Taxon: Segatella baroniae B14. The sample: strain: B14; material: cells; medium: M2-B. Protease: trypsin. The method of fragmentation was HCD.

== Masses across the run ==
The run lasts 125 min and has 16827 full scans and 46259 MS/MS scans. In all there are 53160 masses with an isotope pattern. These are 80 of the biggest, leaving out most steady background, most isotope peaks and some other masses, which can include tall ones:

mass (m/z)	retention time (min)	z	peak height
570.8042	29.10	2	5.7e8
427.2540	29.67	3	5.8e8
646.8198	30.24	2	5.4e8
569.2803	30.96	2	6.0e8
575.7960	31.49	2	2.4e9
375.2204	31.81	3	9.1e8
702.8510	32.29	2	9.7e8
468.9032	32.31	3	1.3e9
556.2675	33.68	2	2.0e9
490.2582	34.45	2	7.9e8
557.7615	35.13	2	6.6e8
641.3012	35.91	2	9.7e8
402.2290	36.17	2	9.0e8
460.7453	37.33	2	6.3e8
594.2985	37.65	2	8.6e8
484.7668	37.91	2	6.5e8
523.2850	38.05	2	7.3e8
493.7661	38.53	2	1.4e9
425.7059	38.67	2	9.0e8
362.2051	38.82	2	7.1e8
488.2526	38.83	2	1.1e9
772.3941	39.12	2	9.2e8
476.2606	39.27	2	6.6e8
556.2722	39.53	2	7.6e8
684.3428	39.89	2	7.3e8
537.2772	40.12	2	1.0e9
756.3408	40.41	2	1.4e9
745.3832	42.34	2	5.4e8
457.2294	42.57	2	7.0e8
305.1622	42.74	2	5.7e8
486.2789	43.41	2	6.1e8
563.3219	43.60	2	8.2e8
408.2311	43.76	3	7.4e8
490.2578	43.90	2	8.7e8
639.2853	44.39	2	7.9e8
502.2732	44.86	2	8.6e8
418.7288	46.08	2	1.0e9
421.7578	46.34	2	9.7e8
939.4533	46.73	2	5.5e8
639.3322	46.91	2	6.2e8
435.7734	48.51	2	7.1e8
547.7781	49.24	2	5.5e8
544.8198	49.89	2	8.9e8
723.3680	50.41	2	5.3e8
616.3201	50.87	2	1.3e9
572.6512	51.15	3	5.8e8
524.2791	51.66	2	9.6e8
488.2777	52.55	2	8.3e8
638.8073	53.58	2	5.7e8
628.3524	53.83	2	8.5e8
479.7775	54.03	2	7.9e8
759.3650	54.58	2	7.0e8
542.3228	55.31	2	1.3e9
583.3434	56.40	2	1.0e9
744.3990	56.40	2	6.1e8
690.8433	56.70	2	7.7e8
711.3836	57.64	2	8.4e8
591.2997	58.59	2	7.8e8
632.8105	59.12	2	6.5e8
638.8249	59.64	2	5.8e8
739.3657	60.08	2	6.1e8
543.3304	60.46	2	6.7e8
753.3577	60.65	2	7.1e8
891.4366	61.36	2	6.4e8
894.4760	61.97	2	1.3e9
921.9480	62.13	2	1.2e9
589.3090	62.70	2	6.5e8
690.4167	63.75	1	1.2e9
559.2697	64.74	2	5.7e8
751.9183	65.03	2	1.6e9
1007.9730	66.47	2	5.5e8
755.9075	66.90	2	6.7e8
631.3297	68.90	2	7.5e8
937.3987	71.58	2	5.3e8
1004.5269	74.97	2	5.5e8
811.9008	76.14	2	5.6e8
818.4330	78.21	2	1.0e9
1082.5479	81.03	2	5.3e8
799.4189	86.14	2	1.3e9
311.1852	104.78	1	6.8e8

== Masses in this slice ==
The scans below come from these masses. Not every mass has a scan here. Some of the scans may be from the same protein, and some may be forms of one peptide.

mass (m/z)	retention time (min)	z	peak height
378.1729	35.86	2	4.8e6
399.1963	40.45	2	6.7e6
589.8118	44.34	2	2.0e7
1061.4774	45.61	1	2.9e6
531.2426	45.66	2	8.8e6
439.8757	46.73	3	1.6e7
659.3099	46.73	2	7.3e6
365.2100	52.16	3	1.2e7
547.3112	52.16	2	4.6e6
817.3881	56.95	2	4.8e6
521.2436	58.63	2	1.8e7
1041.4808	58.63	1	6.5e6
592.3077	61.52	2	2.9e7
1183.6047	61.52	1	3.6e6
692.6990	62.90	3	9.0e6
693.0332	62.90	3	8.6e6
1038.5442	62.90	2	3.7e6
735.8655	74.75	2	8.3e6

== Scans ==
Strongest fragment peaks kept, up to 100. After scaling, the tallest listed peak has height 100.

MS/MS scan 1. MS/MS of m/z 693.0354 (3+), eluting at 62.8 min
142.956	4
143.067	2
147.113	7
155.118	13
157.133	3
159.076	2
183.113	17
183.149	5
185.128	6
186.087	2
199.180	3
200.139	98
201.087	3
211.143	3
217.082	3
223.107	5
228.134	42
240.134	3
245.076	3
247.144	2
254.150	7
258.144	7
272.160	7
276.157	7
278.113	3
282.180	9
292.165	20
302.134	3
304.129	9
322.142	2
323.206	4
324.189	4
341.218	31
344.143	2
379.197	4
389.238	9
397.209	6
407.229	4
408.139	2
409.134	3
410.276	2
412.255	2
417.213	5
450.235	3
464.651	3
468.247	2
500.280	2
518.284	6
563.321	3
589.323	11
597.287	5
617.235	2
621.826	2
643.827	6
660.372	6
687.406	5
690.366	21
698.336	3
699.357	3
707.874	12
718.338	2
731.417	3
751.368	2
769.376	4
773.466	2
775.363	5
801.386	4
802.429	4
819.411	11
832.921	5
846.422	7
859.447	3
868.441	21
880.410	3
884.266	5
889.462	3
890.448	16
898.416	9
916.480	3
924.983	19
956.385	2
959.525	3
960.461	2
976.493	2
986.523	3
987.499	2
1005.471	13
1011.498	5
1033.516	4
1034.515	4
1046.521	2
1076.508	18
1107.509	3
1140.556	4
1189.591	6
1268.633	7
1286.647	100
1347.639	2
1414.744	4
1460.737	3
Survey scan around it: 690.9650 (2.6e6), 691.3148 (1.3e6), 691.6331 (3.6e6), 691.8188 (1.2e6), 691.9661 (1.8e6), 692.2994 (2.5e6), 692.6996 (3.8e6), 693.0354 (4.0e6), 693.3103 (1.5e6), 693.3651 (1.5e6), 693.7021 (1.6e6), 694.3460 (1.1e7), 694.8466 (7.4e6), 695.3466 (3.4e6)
Likeliest peptide: NLIASYKPIADAETAEIEK via the M+1 peak
Match confidence: 99%
Ion assignments: y1+ (147.11), y2+ (276.16), y3+ (389.24), y4+ (518.28), y5+ (589.32), y6+ (690.37), y7+ (819.41), y8+ (890.45), y9+ (1005.47), y10+ (1076.51), y11+ (1189.59), y12+ (1286.65), y12++ (643.83), y13+ (1414.74), y13++ (707.87), y15++ (832.92), y16++ (868.44), y17++ (924.98), b2+ (228.13), b3+ (341.22), b4+ (412.26), y2-H2O+ (258.14), y12-H2O+ (1268.63), y13-NH3++ (699.36), b3-H2O+ (323.21), b3-NH3+ (324.19), a2+ (200.14), IA-CO internal (157.13), AS internal (159.08), PI-CO internal (183.15), IA internal (185.13), AE internal (201.09), PI internal (211.14), IAS-H2O internal (254.15), IAS internal (272.16), PIA internal (282.18), YK internal (292.17), AET internal (302.13), ASY-H2O internal (304.13), ASY internal (322.14), SYK internal (379.20), PIAD internal (397.21), KPIA internal (410.28), ASYK internal (450.24), PIADA internal (468.25), PIADAE internal (597.29)

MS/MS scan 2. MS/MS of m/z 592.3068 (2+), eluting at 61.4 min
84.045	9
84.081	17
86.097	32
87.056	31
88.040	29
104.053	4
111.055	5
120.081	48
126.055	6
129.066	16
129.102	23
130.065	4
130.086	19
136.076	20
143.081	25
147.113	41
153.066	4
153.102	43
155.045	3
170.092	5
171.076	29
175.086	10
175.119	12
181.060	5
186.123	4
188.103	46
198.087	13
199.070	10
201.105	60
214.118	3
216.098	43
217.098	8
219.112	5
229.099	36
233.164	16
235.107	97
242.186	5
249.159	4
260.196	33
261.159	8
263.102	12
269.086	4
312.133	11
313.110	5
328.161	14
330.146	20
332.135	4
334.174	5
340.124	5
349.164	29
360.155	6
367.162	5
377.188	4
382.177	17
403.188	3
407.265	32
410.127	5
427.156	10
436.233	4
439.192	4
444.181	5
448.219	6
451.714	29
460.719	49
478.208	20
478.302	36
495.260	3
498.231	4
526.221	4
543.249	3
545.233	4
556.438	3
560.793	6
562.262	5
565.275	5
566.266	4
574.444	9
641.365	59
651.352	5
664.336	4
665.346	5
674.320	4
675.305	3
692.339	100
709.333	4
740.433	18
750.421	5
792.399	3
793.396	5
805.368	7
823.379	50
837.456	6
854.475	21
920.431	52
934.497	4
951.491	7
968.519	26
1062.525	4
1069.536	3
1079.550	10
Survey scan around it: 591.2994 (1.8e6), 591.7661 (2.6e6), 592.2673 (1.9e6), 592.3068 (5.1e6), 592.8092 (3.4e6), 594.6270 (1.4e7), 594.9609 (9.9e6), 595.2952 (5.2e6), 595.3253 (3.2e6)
Likeliest peptide: NTNNVYAFLK
Match confidence: 99%
Ion assignments: y1+ (147.11), y2+ (260.20), y3+ (407.27), y4+ (478.30), y5+ (641.37), y6+ (740.43), y7+ (854.48), y8+ (968.52), b2+ (216.10), b4+ (444.18), b5+ (543.25), y1-H2O+ (129.10), y1-NH3+ (130.09), y2-H2O+ (242.19), y7-NH3+ (837.46), y8-NH3+ (951.49), b2-H2O+ (198.09), b2-NH3+ (199.07), b3-H2O+ (312.13), b3-NH3+ (313.11), b4-NH3+ (427.16), b5-NH3+ (526.22), a1+ (87.06), a2+ (188.10), NNV internal (328.16), VYA internal (334.17), YAF internal (382.18), NVYA internal (448.22), YAFL internal (495.26), immonium K-NH3 (84.08), immonium L/I (86.10), immonium F (120.08), immonium Y (136.08)
Likely also present: LFEQVEFNR, 2+, precursor 591.30. Ions: y1+ (175.12), b2+ (261.16), y3+ (436.23), y4+ (565.28), y5+ (664.34), y6+ (792.40)

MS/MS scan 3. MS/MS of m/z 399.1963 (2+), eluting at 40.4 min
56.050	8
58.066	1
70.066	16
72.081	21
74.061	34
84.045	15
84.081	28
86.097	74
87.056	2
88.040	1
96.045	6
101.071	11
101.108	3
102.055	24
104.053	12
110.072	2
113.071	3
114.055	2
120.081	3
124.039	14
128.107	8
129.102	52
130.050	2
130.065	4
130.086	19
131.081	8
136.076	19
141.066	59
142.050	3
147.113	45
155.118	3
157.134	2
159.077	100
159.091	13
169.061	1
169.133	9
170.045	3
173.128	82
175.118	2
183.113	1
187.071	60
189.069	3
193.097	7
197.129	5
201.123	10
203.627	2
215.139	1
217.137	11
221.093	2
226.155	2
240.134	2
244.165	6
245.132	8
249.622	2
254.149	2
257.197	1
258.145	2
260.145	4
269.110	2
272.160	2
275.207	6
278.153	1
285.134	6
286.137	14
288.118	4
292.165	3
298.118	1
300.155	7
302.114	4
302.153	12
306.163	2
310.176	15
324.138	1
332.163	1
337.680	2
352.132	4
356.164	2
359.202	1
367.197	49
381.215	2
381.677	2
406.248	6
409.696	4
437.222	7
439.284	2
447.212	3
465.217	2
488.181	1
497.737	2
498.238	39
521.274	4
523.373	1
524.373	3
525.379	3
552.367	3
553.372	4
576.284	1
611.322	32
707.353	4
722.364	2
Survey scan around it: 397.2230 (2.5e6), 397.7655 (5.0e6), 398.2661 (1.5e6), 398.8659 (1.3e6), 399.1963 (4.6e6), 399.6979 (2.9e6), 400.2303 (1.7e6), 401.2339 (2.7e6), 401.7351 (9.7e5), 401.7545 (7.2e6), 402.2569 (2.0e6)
Likeliest peptide: GELMGYK
Match confidence: 98%
Ion assignments: y1+ (147.11), y2+ (310.18), y3+ (367.20), y4+ (498.24), y4++ (249.62), y5+ (611.32), y5++ (306.16), b2+ (187.07), b3+ (300.16), y1-H2O+ (129.10), y1-NH3+ (130.09), y2-H2O+ (292.17), b2-H2O+ (169.06), a2+ (159.08), a3+ (272.16), MG internal (189.07), GY-CO internal (193.10), LM-CO internal (217.14), GY internal (221.09), LM internal (245.13), LMG internal (302.15), MGY internal (352.13), LMGY internal (465.22), immonium E-H2O (84.05), immonium K-NH3 (84.08), immonium L/I (86.10), immonium K (101.11), immonium E (102.06), immonium M (104.05), immonium Y (136.08)

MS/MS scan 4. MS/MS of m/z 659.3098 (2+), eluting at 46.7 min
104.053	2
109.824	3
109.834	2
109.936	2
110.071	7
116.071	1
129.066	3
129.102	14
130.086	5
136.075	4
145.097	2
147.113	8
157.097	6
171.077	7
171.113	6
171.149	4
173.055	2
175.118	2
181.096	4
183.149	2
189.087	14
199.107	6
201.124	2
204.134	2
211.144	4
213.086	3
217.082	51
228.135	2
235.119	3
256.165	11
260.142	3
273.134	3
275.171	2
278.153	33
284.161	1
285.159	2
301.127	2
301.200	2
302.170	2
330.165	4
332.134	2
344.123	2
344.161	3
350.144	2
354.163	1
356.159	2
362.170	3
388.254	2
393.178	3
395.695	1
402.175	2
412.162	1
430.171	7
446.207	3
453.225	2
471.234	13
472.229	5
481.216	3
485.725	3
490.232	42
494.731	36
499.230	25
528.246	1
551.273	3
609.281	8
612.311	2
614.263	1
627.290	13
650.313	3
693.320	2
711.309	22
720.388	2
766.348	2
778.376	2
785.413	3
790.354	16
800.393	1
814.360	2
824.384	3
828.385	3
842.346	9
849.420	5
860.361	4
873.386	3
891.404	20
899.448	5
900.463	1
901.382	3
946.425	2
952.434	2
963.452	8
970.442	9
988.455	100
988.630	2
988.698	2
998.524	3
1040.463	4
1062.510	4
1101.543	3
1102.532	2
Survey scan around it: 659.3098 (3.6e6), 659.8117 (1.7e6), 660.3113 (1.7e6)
Likeliest peptide: TDIPTYHPDMK
Match confidence: 99%
Ion assignments: y1+ (147.11), y2+ (278.15), y3+ (393.18), y4+ (490.23), y5+ (627.29), y6+ (790.35), y7+ (891.40), y7++ (446.21), y8+ (988.46), y8++ (494.73), y9+ (1101.54), y9++ (551.27), b2+ (217.08), b3+ (330.17), b7+ (828.39), b9+ (1040.46), y1-H2O+ (129.10), y1-NH3+ (130.09), y2-H2O+ (260.14), y5-H2O+ (609.28), y7-H2O+ (873.39), y8-H2O+ (970.44), y8-H2O++ (485.73), a2+ (189.09), a3+ (302.17), a7+ (800.39), PT-CO internal (171.11), PT-H2O internal (181.10), IP-CO internal (183.15), PT internal (199.11), IP internal (211.14), PD internal (213.09), HP internal (235.12), YH-CO internal (273.13), YH internal (301.13), PTY-H2O internal (344.16), HPD internal (350.14), PTY internal (362.17), TYH internal (402.18), PTYH internal (499.23), PTYHPD internal (711.31), immonium M (104.05), immonium H (110.07), immonium Y (136.08)
Likely also present: GVVVNAQDM[Oxidation]LAGK, 2+, precursor 659.34. Ions: b2+ (157.10), y2+ (204.13), b3+ (256.17), y3+ (275.17), y4+ (388.25), y6+ (650.31), y7+ (778.38), y9+ (963.45)

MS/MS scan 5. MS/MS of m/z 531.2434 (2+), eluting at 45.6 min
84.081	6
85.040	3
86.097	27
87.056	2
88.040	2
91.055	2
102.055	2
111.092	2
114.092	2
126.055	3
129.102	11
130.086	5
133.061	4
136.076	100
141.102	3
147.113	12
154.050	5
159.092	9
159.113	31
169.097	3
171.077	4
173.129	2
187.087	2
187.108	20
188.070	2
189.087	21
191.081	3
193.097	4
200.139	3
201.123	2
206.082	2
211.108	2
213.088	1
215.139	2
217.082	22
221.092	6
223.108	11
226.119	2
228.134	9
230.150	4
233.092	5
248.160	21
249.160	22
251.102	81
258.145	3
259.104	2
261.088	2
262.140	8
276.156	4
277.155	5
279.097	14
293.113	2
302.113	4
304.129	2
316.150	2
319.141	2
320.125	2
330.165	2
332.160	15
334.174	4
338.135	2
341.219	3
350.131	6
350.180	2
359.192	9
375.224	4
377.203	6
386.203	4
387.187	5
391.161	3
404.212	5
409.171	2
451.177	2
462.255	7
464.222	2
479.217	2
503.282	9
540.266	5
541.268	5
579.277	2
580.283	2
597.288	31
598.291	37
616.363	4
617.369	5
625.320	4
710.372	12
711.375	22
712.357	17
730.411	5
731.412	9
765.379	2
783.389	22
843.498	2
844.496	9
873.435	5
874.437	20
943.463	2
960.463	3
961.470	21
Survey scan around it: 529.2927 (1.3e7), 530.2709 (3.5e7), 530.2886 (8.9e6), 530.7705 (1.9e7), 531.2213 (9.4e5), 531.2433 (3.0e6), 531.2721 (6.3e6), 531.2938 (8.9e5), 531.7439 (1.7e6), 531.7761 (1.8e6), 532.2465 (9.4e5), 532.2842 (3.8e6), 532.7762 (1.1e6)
Likeliest peptide: DYASYSLDK
Match confidence: 99%
Ion assignments: y1+ (147.11), y2+ (262.14), y3+ (375.22), y4+ (462.26), y5+ (625.32), y6+ (712.36), y7+ (783.39), b2+ (279.10), b3+ (350.13), y1-H2O+ (129.10), y1-NH3+ (130.09), y7-H2O+ (765.38), b2-H2O+ (261.09), a1+ (88.04), a2+ (251.10), SLD internal (316.15), SYS-H2O internal (320.13), SYS internal (338.14), ASYS internal (409.17), YSLD internal (479.22), immonium K-NH3 (84.08), immonium L/I (86.10), immonium Y (136.08)
Likely also present: VSYIGYETK, 2+, precursor 530.27. Ions: b2+ (187.11), y2+ (248.16), y3+ (377.20), y4+ (540.27), y5+ (597.29), y6+ (710.37), y7+ (873.44), y8+ (960.46)

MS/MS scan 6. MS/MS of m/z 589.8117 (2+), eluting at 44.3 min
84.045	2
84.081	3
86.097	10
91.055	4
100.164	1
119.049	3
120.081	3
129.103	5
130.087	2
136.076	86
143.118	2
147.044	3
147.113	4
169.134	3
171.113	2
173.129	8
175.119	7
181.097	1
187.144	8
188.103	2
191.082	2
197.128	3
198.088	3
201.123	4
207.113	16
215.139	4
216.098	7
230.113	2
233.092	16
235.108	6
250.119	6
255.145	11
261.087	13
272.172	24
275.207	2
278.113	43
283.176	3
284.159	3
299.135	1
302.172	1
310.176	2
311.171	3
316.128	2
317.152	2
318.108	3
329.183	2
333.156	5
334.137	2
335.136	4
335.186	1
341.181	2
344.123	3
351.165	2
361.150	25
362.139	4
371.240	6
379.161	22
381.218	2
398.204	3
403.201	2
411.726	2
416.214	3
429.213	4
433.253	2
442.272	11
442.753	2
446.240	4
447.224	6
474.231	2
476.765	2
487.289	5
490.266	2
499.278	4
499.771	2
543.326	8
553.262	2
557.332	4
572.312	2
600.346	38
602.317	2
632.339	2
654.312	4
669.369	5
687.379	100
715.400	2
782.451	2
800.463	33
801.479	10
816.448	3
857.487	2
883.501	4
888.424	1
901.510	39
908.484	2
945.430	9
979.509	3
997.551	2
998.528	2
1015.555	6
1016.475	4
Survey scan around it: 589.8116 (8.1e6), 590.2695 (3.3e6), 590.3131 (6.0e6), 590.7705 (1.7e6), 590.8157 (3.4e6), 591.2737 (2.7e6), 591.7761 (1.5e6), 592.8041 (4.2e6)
Likeliest peptide: YNTLSGTAVPR
Match confidence: 99%
Ion assignments: y1+ (175.12), y2+ (272.17), y3+ (371.24), y5+ (543.33), y6+ (600.35), y7+ (687.38), y8+ (800.46), y9+ (901.51), y10+ (1015.56), b2+ (278.11), b3+ (379.16), y2-NH3+ (255.15), y7-H2O+ (669.37), y7-H2O++ (335.19), y8-H2O+ (782.45), y9-H2O+ (883.50), y10-H2O+ (997.55), y10-NH3+ (998.53), y10-H2O++ (499.28), y10-NH3++ (499.77), b2-NH3+ (261.09), b3-H2O+ (361.15), b4-H2O+ (474.23), a2+ (250.12), a3+ (351.17), AV-CO internal (143.12), VP-CO internal (169.13), AV internal (171.11), TL-CO internal (187.14), NT-CO internal (188.10), VP internal (197.13), NT-H2O internal (198.09), TL internal (215.14), NT internal (216.10), GTA internal (230.11), TLS-H2O internal (284.16), TLS internal (302.17), NTL-H2O internal (311.17), NTL internal (329.18), NTLS internal (416.21), immonium L/I (86.10), immonium Y (136.08)
Likely also present: SLYTIDPDKK, 2+, precursor 590.32. Ions: y1+ (147.11), b2+ (201.12), y2+ (275.21), y4+ (487.29), y5+ (602.32), y6+ (715.40), y7+ (816.45), y8+ (979.51)

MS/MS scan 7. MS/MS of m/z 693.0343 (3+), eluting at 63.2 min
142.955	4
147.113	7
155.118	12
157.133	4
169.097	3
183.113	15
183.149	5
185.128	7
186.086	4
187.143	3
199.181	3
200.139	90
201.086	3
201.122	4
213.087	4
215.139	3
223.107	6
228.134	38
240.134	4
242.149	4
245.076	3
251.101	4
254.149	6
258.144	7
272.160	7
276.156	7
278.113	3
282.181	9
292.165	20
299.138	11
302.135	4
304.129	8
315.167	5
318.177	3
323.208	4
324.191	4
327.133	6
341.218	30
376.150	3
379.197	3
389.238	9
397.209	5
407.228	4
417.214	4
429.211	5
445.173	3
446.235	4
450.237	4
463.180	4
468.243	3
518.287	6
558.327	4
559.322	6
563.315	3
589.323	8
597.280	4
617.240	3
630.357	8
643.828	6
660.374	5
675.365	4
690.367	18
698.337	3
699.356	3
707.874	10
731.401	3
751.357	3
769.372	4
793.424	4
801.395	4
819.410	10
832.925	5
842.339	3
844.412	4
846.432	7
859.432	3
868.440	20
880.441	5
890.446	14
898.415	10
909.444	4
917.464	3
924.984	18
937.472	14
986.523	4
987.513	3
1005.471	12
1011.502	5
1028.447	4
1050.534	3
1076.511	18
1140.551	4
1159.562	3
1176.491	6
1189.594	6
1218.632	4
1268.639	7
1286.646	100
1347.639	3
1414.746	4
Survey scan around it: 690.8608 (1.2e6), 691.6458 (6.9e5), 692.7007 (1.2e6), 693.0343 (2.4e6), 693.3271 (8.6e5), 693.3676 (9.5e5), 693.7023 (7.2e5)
Likeliest peptide: NLIASYKPIADAETAEIEK via the M+1 peak
Match confidence: 99%
Ion assignments: y1+ (147.11), y2+ (276.16), y3+ (389.24), y4+ (518.29), y5+ (589.32), y6+ (690.37), y7+ (819.41), y8+ (890.45), y9+ (1005.47), y10+ (1076.51), y11+ (1189.59), y12+ (1286.65), y12++ (643.83), y13+ (1414.75), y13++ (707.87), y15++ (832.93), y16++ (868.44), y17++ (924.98), b2+ (228.13), b3+ (341.22), y2-H2O+ (258.14), y7-H2O+ (801.40), y12-H2O+ (1268.64), y13-NH3++ (699.36), y16-H2O++ (859.43), b3-H2O+ (323.21), b3-NH3+ (324.19), a2+ (200.14), IA-CO internal (157.13), IA internal (185.13), AE internal (201.09), SY-CO internal (223.11), SY internal (251.10), IAS-H2O internal (254.15), IAS internal (272.16), PIA internal (282.18), YK internal (292.17), AET internal (302.14), SYK internal (379.20), PIAD internal (397.21), ASYK internal (450.24), PIADA internal (468.24)

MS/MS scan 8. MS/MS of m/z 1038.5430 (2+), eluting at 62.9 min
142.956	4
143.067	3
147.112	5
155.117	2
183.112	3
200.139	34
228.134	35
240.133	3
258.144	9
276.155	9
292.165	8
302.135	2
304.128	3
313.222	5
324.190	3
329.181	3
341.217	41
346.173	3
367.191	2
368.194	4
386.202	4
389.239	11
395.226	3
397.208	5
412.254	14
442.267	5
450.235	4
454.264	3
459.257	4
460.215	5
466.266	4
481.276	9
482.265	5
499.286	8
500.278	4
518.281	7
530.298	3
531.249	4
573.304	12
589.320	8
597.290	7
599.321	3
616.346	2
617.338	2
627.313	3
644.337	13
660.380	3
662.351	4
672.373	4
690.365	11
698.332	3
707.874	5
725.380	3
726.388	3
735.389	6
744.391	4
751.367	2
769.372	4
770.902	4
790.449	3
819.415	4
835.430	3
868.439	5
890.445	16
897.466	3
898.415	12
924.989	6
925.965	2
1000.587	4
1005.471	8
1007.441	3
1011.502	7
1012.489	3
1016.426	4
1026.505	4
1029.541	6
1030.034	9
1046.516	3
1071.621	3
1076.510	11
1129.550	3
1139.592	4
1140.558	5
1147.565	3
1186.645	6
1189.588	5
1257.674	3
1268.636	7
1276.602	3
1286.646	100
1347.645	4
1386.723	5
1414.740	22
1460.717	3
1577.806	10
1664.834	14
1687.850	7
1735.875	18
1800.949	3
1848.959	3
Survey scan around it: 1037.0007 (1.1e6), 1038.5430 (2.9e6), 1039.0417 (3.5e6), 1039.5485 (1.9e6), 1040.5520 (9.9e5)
Likeliest peptide: NLIASYKPIADAETAEIEK
Match confidence: 99%
Ion assignments: y1+ (147.11), y2+ (276.16), y3+ (389.24), y4+ (518.28), y5+ (589.32), y6+ (690.37), y7+ (819.42), y8+ (890.45), y9+ (1005.47), y10+ (1076.51), y11+ (1189.59), y12+ (1286.65), y13+ (1414.74), y13++ (707.87), y14+ (1577.81), y15+ (1664.83), y16+ (1735.88), y16++ (868.44), y17+ (1848.96), y17++ (924.99), b2+ (228.13), b3+ (341.22), b4+ (412.25), b5+ (499.29), b6+ (662.35), b7+ (790.45), b9+ (1000.59), b10+ (1071.62), b11+ (1186.65), b12+ (1257.67), b13+ (1386.72), b14++ (744.39), b16+ (1687.85), b17+ (1800.95), y2-H2O+ (258.14), y12-H2O+ (1268.64), b3-NH3+ (324.19), b4-NH3+ (395.23), b5-H2O+ (481.28), b5-NH3+ (482.27), b6-H2O+ (644.34), b14-H2O++ (735.39), b15-H2O++ (770.90), b16-H2O++ (835.43), a2+ (200.14), a3+ (313.22), p-H2O++ (1029.54), p-NH3++ (1030.03), YK internal (292.17), AET internal (302.14), PIAD internal (397.21), ASYK internal (450.24), PIADAE internal (597.29)

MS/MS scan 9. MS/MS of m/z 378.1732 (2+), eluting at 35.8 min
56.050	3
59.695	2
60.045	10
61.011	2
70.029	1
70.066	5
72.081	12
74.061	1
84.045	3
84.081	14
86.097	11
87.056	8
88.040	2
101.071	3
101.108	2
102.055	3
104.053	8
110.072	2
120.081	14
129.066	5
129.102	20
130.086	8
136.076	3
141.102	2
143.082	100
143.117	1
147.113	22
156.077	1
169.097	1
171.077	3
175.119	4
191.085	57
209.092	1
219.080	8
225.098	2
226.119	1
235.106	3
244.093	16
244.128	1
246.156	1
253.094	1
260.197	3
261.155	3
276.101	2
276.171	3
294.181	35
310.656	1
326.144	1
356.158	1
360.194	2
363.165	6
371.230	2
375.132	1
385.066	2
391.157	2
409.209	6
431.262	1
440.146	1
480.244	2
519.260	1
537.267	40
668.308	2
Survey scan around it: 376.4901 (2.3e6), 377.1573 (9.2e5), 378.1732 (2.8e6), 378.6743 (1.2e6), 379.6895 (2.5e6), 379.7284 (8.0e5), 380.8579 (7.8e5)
Likeliest peptide: SMGADFK
Match confidence: 99%
Ion assignments: y1+ (147.11), y2+ (294.18), y3+ (409.21), y4+ (480.24), y5+ (537.27), y6+ (668.31), b2+ (219.08), b3+ (276.10), y1-H2O+ (129.10), y1-NH3+ (130.09), y2-H2O+ (276.17), y5-H2O+ (519.26), y6-NH3++ (326.14), a1+ (60.05), a2+ (191.09), GA-CO internal (101.07), GA internal (129.07), GAD internal (244.09), MGAD internal (375.13), immonium K-NH3 (84.08), immonium D (88.04), immonium K (101.11), immonium M (104.05), immonium F (120.08)

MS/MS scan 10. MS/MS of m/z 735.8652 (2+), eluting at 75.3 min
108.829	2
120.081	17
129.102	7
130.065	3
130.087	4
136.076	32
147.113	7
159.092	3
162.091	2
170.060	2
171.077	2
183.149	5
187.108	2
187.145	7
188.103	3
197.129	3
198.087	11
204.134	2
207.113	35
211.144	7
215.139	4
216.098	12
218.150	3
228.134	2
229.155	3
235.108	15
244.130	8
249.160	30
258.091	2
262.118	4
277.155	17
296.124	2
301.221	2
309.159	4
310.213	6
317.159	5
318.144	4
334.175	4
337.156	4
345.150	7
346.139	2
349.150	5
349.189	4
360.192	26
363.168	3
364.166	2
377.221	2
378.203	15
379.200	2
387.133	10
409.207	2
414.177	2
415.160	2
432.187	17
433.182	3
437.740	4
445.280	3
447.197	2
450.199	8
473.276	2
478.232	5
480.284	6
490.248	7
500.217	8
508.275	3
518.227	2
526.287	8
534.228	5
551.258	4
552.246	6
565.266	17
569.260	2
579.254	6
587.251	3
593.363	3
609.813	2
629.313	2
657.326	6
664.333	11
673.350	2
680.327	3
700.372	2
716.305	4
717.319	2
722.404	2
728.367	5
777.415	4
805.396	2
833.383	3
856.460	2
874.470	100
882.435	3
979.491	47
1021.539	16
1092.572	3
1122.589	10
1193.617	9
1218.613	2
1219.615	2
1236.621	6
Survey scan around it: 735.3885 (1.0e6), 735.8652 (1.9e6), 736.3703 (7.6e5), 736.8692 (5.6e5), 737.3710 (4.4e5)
Likeliest peptide: SFNTFPIVSEMAK
Match confidence: 99%
Ion assignments: y1+ (147.11), y2+ (218.15), y3+ (349.19), y4+ (478.23), y5+ (565.27), y6+ (664.33), y7+ (777.42), y8+ (874.47), y8++ (437.74), y9+ (1021.54), y10+ (1122.59), y11+ (1236.62), b2+ (235.11), b3+ (349.15), b4+ (450.20), y1-H2O+ (129.10), y1-NH3+ (130.09), y8-H2O+ (856.46), y11-H2O+ (1218.61), y11-H2O++ (609.81), b4-H2O+ (432.19), b5-H2O+ (579.25), a2+ (207.11), PI-CO internal (183.15), VS internal (187.11), NT-CO internal (188.10), NT-H2O internal (198.09), PI internal (211.14), NT internal (216.10), FN internal (262.12), PIV internal (310.21), FNT internal (363.17), PIVSE internal (526.29), PIVSEM internal (657.33), immonium F (120.08), y11-H2O+ M+1 (1219.62)

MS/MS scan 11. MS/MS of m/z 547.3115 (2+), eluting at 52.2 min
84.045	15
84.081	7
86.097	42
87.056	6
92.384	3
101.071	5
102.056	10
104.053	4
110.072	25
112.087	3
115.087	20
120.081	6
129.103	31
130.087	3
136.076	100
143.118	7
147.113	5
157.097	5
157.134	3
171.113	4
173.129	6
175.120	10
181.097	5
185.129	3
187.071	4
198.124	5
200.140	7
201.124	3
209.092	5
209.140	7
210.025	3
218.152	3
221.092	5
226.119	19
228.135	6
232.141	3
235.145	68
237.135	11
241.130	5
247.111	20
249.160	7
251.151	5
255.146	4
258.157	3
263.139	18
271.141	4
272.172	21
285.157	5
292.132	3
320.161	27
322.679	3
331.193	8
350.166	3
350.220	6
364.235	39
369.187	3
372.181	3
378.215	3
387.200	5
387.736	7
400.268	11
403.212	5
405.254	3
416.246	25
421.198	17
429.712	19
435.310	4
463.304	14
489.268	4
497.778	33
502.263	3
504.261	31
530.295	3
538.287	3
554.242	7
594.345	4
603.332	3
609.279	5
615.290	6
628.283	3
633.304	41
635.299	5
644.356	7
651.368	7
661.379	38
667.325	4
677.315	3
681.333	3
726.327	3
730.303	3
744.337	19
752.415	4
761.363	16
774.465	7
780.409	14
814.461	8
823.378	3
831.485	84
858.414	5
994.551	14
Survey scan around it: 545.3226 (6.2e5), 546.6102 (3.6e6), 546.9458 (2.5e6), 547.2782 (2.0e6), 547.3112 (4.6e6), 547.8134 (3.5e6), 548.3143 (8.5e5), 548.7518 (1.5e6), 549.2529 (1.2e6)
Likeliest peptide: VYGLNFKPR
Match confidence: 99%
Ion assignments: y1+ (175.12), y2+ (272.17), y3+ (400.27), y5+ (661.38), y5++ (331.19), y6+ (774.47), y6++ (387.74), y7+ (831.49), y7++ (416.25), y8+ (994.55), y8++ (497.78), b2+ (263.14), b3+ (320.16), y2-NH3+ (255.15), y5-NH3+ (644.36), y5-NH3++ (322.68), y7-NH3+ (814.46), y8-NH3++ (489.27), b7-NH3++ (403.21), a2+ (235.15), GL-CO internal (143.12), GL internal (171.11), LN-CO internal (200.14), YG internal (221.09), LN internal (228.14), GLN internal (285.16), immonium K-NH3 (84.08), immonium L/I (86.10), immonium N (87.06), immonium R-NH3 (112.09), immonium F (120.08), immonium Y (136.08)

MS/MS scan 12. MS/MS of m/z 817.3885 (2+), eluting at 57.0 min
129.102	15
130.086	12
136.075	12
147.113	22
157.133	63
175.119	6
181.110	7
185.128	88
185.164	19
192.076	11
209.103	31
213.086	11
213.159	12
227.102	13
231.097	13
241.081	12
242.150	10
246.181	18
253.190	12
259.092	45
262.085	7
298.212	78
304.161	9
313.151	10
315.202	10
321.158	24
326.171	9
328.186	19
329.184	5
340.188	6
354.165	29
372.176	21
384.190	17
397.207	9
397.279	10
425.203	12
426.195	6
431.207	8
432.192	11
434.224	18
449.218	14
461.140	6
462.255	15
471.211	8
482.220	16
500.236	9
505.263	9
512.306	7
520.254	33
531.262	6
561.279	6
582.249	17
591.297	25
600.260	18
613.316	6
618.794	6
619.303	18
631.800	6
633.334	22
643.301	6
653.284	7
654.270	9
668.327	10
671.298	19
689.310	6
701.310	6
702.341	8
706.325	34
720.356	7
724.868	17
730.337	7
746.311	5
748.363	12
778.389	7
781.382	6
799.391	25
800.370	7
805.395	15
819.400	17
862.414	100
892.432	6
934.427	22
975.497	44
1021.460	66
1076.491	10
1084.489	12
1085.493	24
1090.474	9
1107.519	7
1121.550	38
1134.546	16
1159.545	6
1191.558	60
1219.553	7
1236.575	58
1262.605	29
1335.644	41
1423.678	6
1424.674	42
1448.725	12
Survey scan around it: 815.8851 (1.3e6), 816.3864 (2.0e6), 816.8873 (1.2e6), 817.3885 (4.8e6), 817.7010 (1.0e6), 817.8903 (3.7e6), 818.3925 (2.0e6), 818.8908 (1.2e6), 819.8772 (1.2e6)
Likeliest peptide: EELAGLSDADIAQC[Propionamide]K
Match confidence: 90%
Ion assignments: y1+ (147.11), y2+ (321.16), y3+ (449.22), y4+ (520.25), y5+ (633.33), y6+ (748.36), y7+ (819.40), y8+ (934.43), y9+ (1021.46), y10+ (1134.55), y11+ (1191.56), y12+ (1262.61), y12++ (631.80), b2+ (259.09), b3+ (372.18), b5+ (500.24), b6+ (613.32), y1-H2O+ (129.10), y1-NH3+ (130.09), y3-H2O+ (431.21), y3-NH3+ (432.19), b2-H2O+ (241.08), b3-H2O+ (354.17), b4-H2O+ (425.20), b5-H2O+ (482.22), a2+ (231.10), LAG internal (242.15), AGLS internal (329.18)

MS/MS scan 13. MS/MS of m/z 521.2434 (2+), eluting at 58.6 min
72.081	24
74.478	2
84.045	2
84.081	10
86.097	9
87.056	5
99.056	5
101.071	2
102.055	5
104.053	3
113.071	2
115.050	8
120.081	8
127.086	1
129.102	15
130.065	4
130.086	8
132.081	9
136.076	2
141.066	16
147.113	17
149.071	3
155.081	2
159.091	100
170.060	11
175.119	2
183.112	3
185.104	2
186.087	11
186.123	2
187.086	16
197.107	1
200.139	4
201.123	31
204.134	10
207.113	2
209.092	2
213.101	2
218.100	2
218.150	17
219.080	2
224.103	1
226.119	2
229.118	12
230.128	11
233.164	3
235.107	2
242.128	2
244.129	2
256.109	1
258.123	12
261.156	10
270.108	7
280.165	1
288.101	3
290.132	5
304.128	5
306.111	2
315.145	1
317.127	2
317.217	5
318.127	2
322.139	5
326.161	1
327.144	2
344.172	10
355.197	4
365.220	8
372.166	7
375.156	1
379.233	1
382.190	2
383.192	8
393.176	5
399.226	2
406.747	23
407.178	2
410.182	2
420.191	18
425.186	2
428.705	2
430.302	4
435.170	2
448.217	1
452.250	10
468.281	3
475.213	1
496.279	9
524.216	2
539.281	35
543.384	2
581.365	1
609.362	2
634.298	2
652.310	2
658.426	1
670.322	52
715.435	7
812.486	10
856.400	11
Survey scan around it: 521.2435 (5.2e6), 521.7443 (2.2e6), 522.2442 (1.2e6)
Likeliest peptide: GGAWMSSFAK
Match confidence: 99%
Ion assignments: y1+ (147.11), y2+ (218.15), y3+ (365.22), y4+ (452.25), y5+ (539.28), y6+ (670.32), y7+ (856.40), y7++ (428.71), b2+ (115.05), b3+ (186.09), b4+ (372.17), y1-H2O+ (129.10), y1-NH3+ (130.09), y2-H2O+ (200.14), y2-NH3+ (201.12), y6-H2O+ (652.31), y7-NH3++ (420.19), a2+ (87.06), a4+ (344.17), SF-CO internal (207.11), MS internal (219.08), AW-CO internal (230.13), SF internal (235.11), AW internal (258.12), MSS-H2O internal (288.10), WM-CO internal (290.13), SSF-H2O internal (304.13), MSS internal (306.11), GAW internal (315.15), WM internal (318.13), SSF internal (322.14), SSFA internal (393.18), immonium K-NH3 (84.08), immonium M (104.05), immonium F (120.08), immonium W (159.09)
Likely also present: VEPGDILIGK, 2+, precursor 520.80. Ions: y2+ (204.13), b2+ (229.12), y3+ (317.22), b4+ (383.19), y4+ (430.30), y5+ (543.38), y7+ (715.44), y8+ (812.49)

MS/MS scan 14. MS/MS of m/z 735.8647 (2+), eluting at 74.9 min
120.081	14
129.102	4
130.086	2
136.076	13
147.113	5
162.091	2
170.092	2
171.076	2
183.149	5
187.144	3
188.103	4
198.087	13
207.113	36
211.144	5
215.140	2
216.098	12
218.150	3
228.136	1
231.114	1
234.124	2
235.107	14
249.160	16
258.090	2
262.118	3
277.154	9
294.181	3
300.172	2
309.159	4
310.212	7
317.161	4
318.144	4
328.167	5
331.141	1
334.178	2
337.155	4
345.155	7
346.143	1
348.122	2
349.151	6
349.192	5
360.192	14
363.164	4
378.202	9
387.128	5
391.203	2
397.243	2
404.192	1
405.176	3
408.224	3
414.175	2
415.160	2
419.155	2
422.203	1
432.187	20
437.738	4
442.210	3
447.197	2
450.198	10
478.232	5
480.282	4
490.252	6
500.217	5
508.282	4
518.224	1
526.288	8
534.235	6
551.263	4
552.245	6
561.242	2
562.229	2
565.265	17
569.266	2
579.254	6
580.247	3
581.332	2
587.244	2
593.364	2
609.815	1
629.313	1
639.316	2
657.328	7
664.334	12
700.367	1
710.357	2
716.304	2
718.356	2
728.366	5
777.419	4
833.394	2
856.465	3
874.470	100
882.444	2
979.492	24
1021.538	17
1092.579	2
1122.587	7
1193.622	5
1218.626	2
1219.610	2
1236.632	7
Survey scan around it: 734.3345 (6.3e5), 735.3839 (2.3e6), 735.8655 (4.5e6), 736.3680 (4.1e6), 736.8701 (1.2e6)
Same precursor as scan 10 and at about the same time. The peaks in common include scan 10's y5+, y6+, y7+, y8+, y8++, y9+, y10+ and y11+.
Likeliest peptide: SFNTFPIVSEMAK
Match confidence: 99%
Ion assignments: y1+ (147.11), y2+ (218.15), y3+ (349.19), y4+ (478.23), y5+ (565.27), y6+ (664.33), y7+ (777.42), y8+ (874.47), y8++ (437.74), y9+ (1021.54), y10+ (1122.59), y11+ (1236.63), b2+ (235.11), b3+ (349.15), b4+ (450.20), y1-H2O+ (129.10), y1-NH3+ (130.09), y8-H2O+ (856.47), y11-H2O+ (1218.63), y11-NH3+ (1219.61), y11-H2O++ (609.82), b3-H2O+ (331.14), b4-H2O+ (432.19), b5-H2O+ (579.25), a2+ (207.11), a4+ (422.20), PI-CO internal (183.15), NT-CO internal (188.10), NT-H2O internal (198.09), PI internal (211.14), NT internal (216.10), FN-CO internal (234.12), FN internal (262.12), PIV internal (310.21), FNT-H2O internal (345.16), SEM internal (348.12), FNT internal (363.16), PIVS internal (397.24), PIVSE internal (526.29), PIVSEM internal (657.33), immonium F (120.08)
Likely also present: YITIPC[Carbamidomethyl]EISFVK, 2+, precursor 735.39. Ions: b2+ (277.15), b3+ (378.20), y4+ (480.28), y5+ (593.36), y7+ (882.44), y8+ (979.49), y9+ (1092.58), y10+ (1193.62)

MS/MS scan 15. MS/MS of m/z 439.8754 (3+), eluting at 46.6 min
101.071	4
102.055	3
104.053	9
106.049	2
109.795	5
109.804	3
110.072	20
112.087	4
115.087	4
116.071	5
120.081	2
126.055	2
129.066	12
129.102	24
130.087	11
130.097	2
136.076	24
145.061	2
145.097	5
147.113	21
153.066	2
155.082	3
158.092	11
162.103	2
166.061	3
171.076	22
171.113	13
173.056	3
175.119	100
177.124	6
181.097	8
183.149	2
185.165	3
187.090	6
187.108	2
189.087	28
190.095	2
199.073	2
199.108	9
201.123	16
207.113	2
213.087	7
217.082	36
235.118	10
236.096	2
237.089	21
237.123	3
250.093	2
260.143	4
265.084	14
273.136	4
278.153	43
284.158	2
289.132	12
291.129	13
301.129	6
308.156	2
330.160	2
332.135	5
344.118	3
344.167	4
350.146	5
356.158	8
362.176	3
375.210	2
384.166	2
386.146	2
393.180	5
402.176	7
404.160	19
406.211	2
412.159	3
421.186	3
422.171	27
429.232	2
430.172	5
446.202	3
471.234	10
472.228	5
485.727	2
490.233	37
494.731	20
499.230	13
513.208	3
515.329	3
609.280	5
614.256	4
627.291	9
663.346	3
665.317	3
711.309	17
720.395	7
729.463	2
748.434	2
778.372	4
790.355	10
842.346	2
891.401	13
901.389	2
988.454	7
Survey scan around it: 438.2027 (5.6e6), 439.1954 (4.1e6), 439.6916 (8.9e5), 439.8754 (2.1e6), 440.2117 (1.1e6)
The same neutral mass as scan 4, in a different charge state and at about the same time. Shared peaks include that scan's y3+, y4+, y5+, y6+, y7+, y7++, y8+ and y8++.
Likeliest peptide: TDIPTYHPDMK
Match confidence: 99%
Ion assignments: y1+ (147.11), y2+ (278.15), y3+ (393.18), y4+ (490.23), y5+ (627.29), y6+ (790.36), y7+ (891.40), y7++ (446.20), y8+ (988.45), y8++ (494.73), b2+ (217.08), y1-H2O+ (129.10), y1-NH3+ (130.09), y2-H2O+ (260.14), y5-H2O+ (609.28), y8-H2O++ (485.73), b2-H2O+ (199.07), a2+ (189.09), HPD internal (350.15), TYH-H2O internal (384.17), TYH internal (402.18), PTYH internal (499.23), YHPD internal (513.21), PTYHPD internal (711.31), immonium M (104.05), immonium H (110.07), immonium Y (136.08)

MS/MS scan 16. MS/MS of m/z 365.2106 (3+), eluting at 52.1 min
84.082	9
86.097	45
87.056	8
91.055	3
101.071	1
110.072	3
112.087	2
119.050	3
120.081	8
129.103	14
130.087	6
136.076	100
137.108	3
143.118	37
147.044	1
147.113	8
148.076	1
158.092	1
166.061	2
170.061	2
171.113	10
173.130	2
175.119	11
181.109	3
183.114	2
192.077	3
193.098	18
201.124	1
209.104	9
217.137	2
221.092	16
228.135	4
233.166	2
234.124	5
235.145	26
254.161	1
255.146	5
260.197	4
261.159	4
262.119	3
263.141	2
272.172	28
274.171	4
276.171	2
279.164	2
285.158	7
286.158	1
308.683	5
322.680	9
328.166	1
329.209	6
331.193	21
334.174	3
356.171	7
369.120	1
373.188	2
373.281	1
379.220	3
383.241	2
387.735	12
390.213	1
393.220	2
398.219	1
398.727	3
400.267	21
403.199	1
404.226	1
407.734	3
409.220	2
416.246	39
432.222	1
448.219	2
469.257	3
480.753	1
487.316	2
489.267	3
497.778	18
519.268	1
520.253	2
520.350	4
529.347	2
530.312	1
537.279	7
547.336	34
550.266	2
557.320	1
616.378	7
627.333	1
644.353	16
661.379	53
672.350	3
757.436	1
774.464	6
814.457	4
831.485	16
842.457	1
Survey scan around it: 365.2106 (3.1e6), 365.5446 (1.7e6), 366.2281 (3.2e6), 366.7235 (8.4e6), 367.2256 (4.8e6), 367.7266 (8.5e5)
The same neutral mass as scan 11, in a different charge state and at about the same time. The peaks in common include scan 11's y3+, y5+, y5++, y6+, y6++, y7+, y7++ and y8++.
Likeliest peptide: VYGLNFKPR
Match confidence: 99%
Ion assignments: y1+ (175.12), y2+ (272.17), y3+ (400.27), y4+ (547.34), y4++ (274.17), y5+ (661.38), y5++ (331.19), y6+ (774.46), y6++ (387.74), y7+ (831.49), y7++ (416.25), y8++ (497.78), b2+ (263.14), y1-NH3+ (158.09), y2-H2O+ (254.16), y2-NH3+ (255.15), y3-NH3+ (383.24), y4-NH3+ (530.31), y5-NH3+ (644.35), y5-NH3++ (322.68), y6-NH3+ (757.44), y6-NH3++ (379.22), y7-NH3+ (814.46), y7-NH3++ (407.73), y8-NH3++ (489.27), a2+ (235.15), GL-CO internal (143.12), GL internal (171.11), YG-CO internal (193.10), YG internal (221.09), LN internal (228.14), NF-CO internal (234.12), NF internal (262.12), FK internal (276.17), GLN internal (285.16), YGL internal (334.17), NFK internal (390.21), GLNF internal (432.22), YGLN internal (448.22), immonium K-NH3 (84.08), immonium L/I (86.10), immonium N (87.06), immonium R-NH3 (112.09), immonium F (120.08), immonium Y (136.08)

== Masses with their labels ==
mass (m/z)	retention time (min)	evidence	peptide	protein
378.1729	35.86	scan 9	SMGADFK	dcp
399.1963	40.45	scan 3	GELMGYK	dcp
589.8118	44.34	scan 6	YNTLSGTAVPR	dcp
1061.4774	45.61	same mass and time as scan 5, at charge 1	DYASYSLDK	dcp
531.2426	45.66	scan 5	DYASYSLDK	dcp
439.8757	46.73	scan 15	TDIPTYHPDMK	dcp
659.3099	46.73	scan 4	TDIPTYHPDMK	dcp
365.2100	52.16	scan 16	VYGLNFKPR	dcp
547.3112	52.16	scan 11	VYGLNFKPR	dcp
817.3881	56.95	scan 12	EELAGLSDADIAQC[Propionamide]K	dcp
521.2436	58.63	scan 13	GGAWMSSFAK	dcp
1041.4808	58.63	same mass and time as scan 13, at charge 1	GGAWMSSFAK	dcp
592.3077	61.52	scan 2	NTNNVYAFLK	dcp
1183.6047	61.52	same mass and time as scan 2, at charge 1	NTNNVYAFLK	dcp
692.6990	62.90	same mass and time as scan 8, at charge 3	NLIASYKPIADAETAEIEK	dcp
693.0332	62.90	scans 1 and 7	NLIASYKPIADAETAEIEK via the M+1 peak	dcp
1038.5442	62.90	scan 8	NLIASYKPIADAETAEIEK	dcp
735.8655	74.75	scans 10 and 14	SFNTFPIVSEMAK	dcp

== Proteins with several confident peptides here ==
- Scans 1, 2, 3, 4, 5, 6, 7, 8, 9, 10, 11, 12, 13, 14, 15 and 16: 11 peptides of Peptidyl-dipeptidase Dcp (dcp, D8DSV3, Segatella baroniae). These scans cover residues 193-207, 257-269, 275-290, 295-323, 328-334, 380-399, 426-435 and 488-498 of its 685 residues.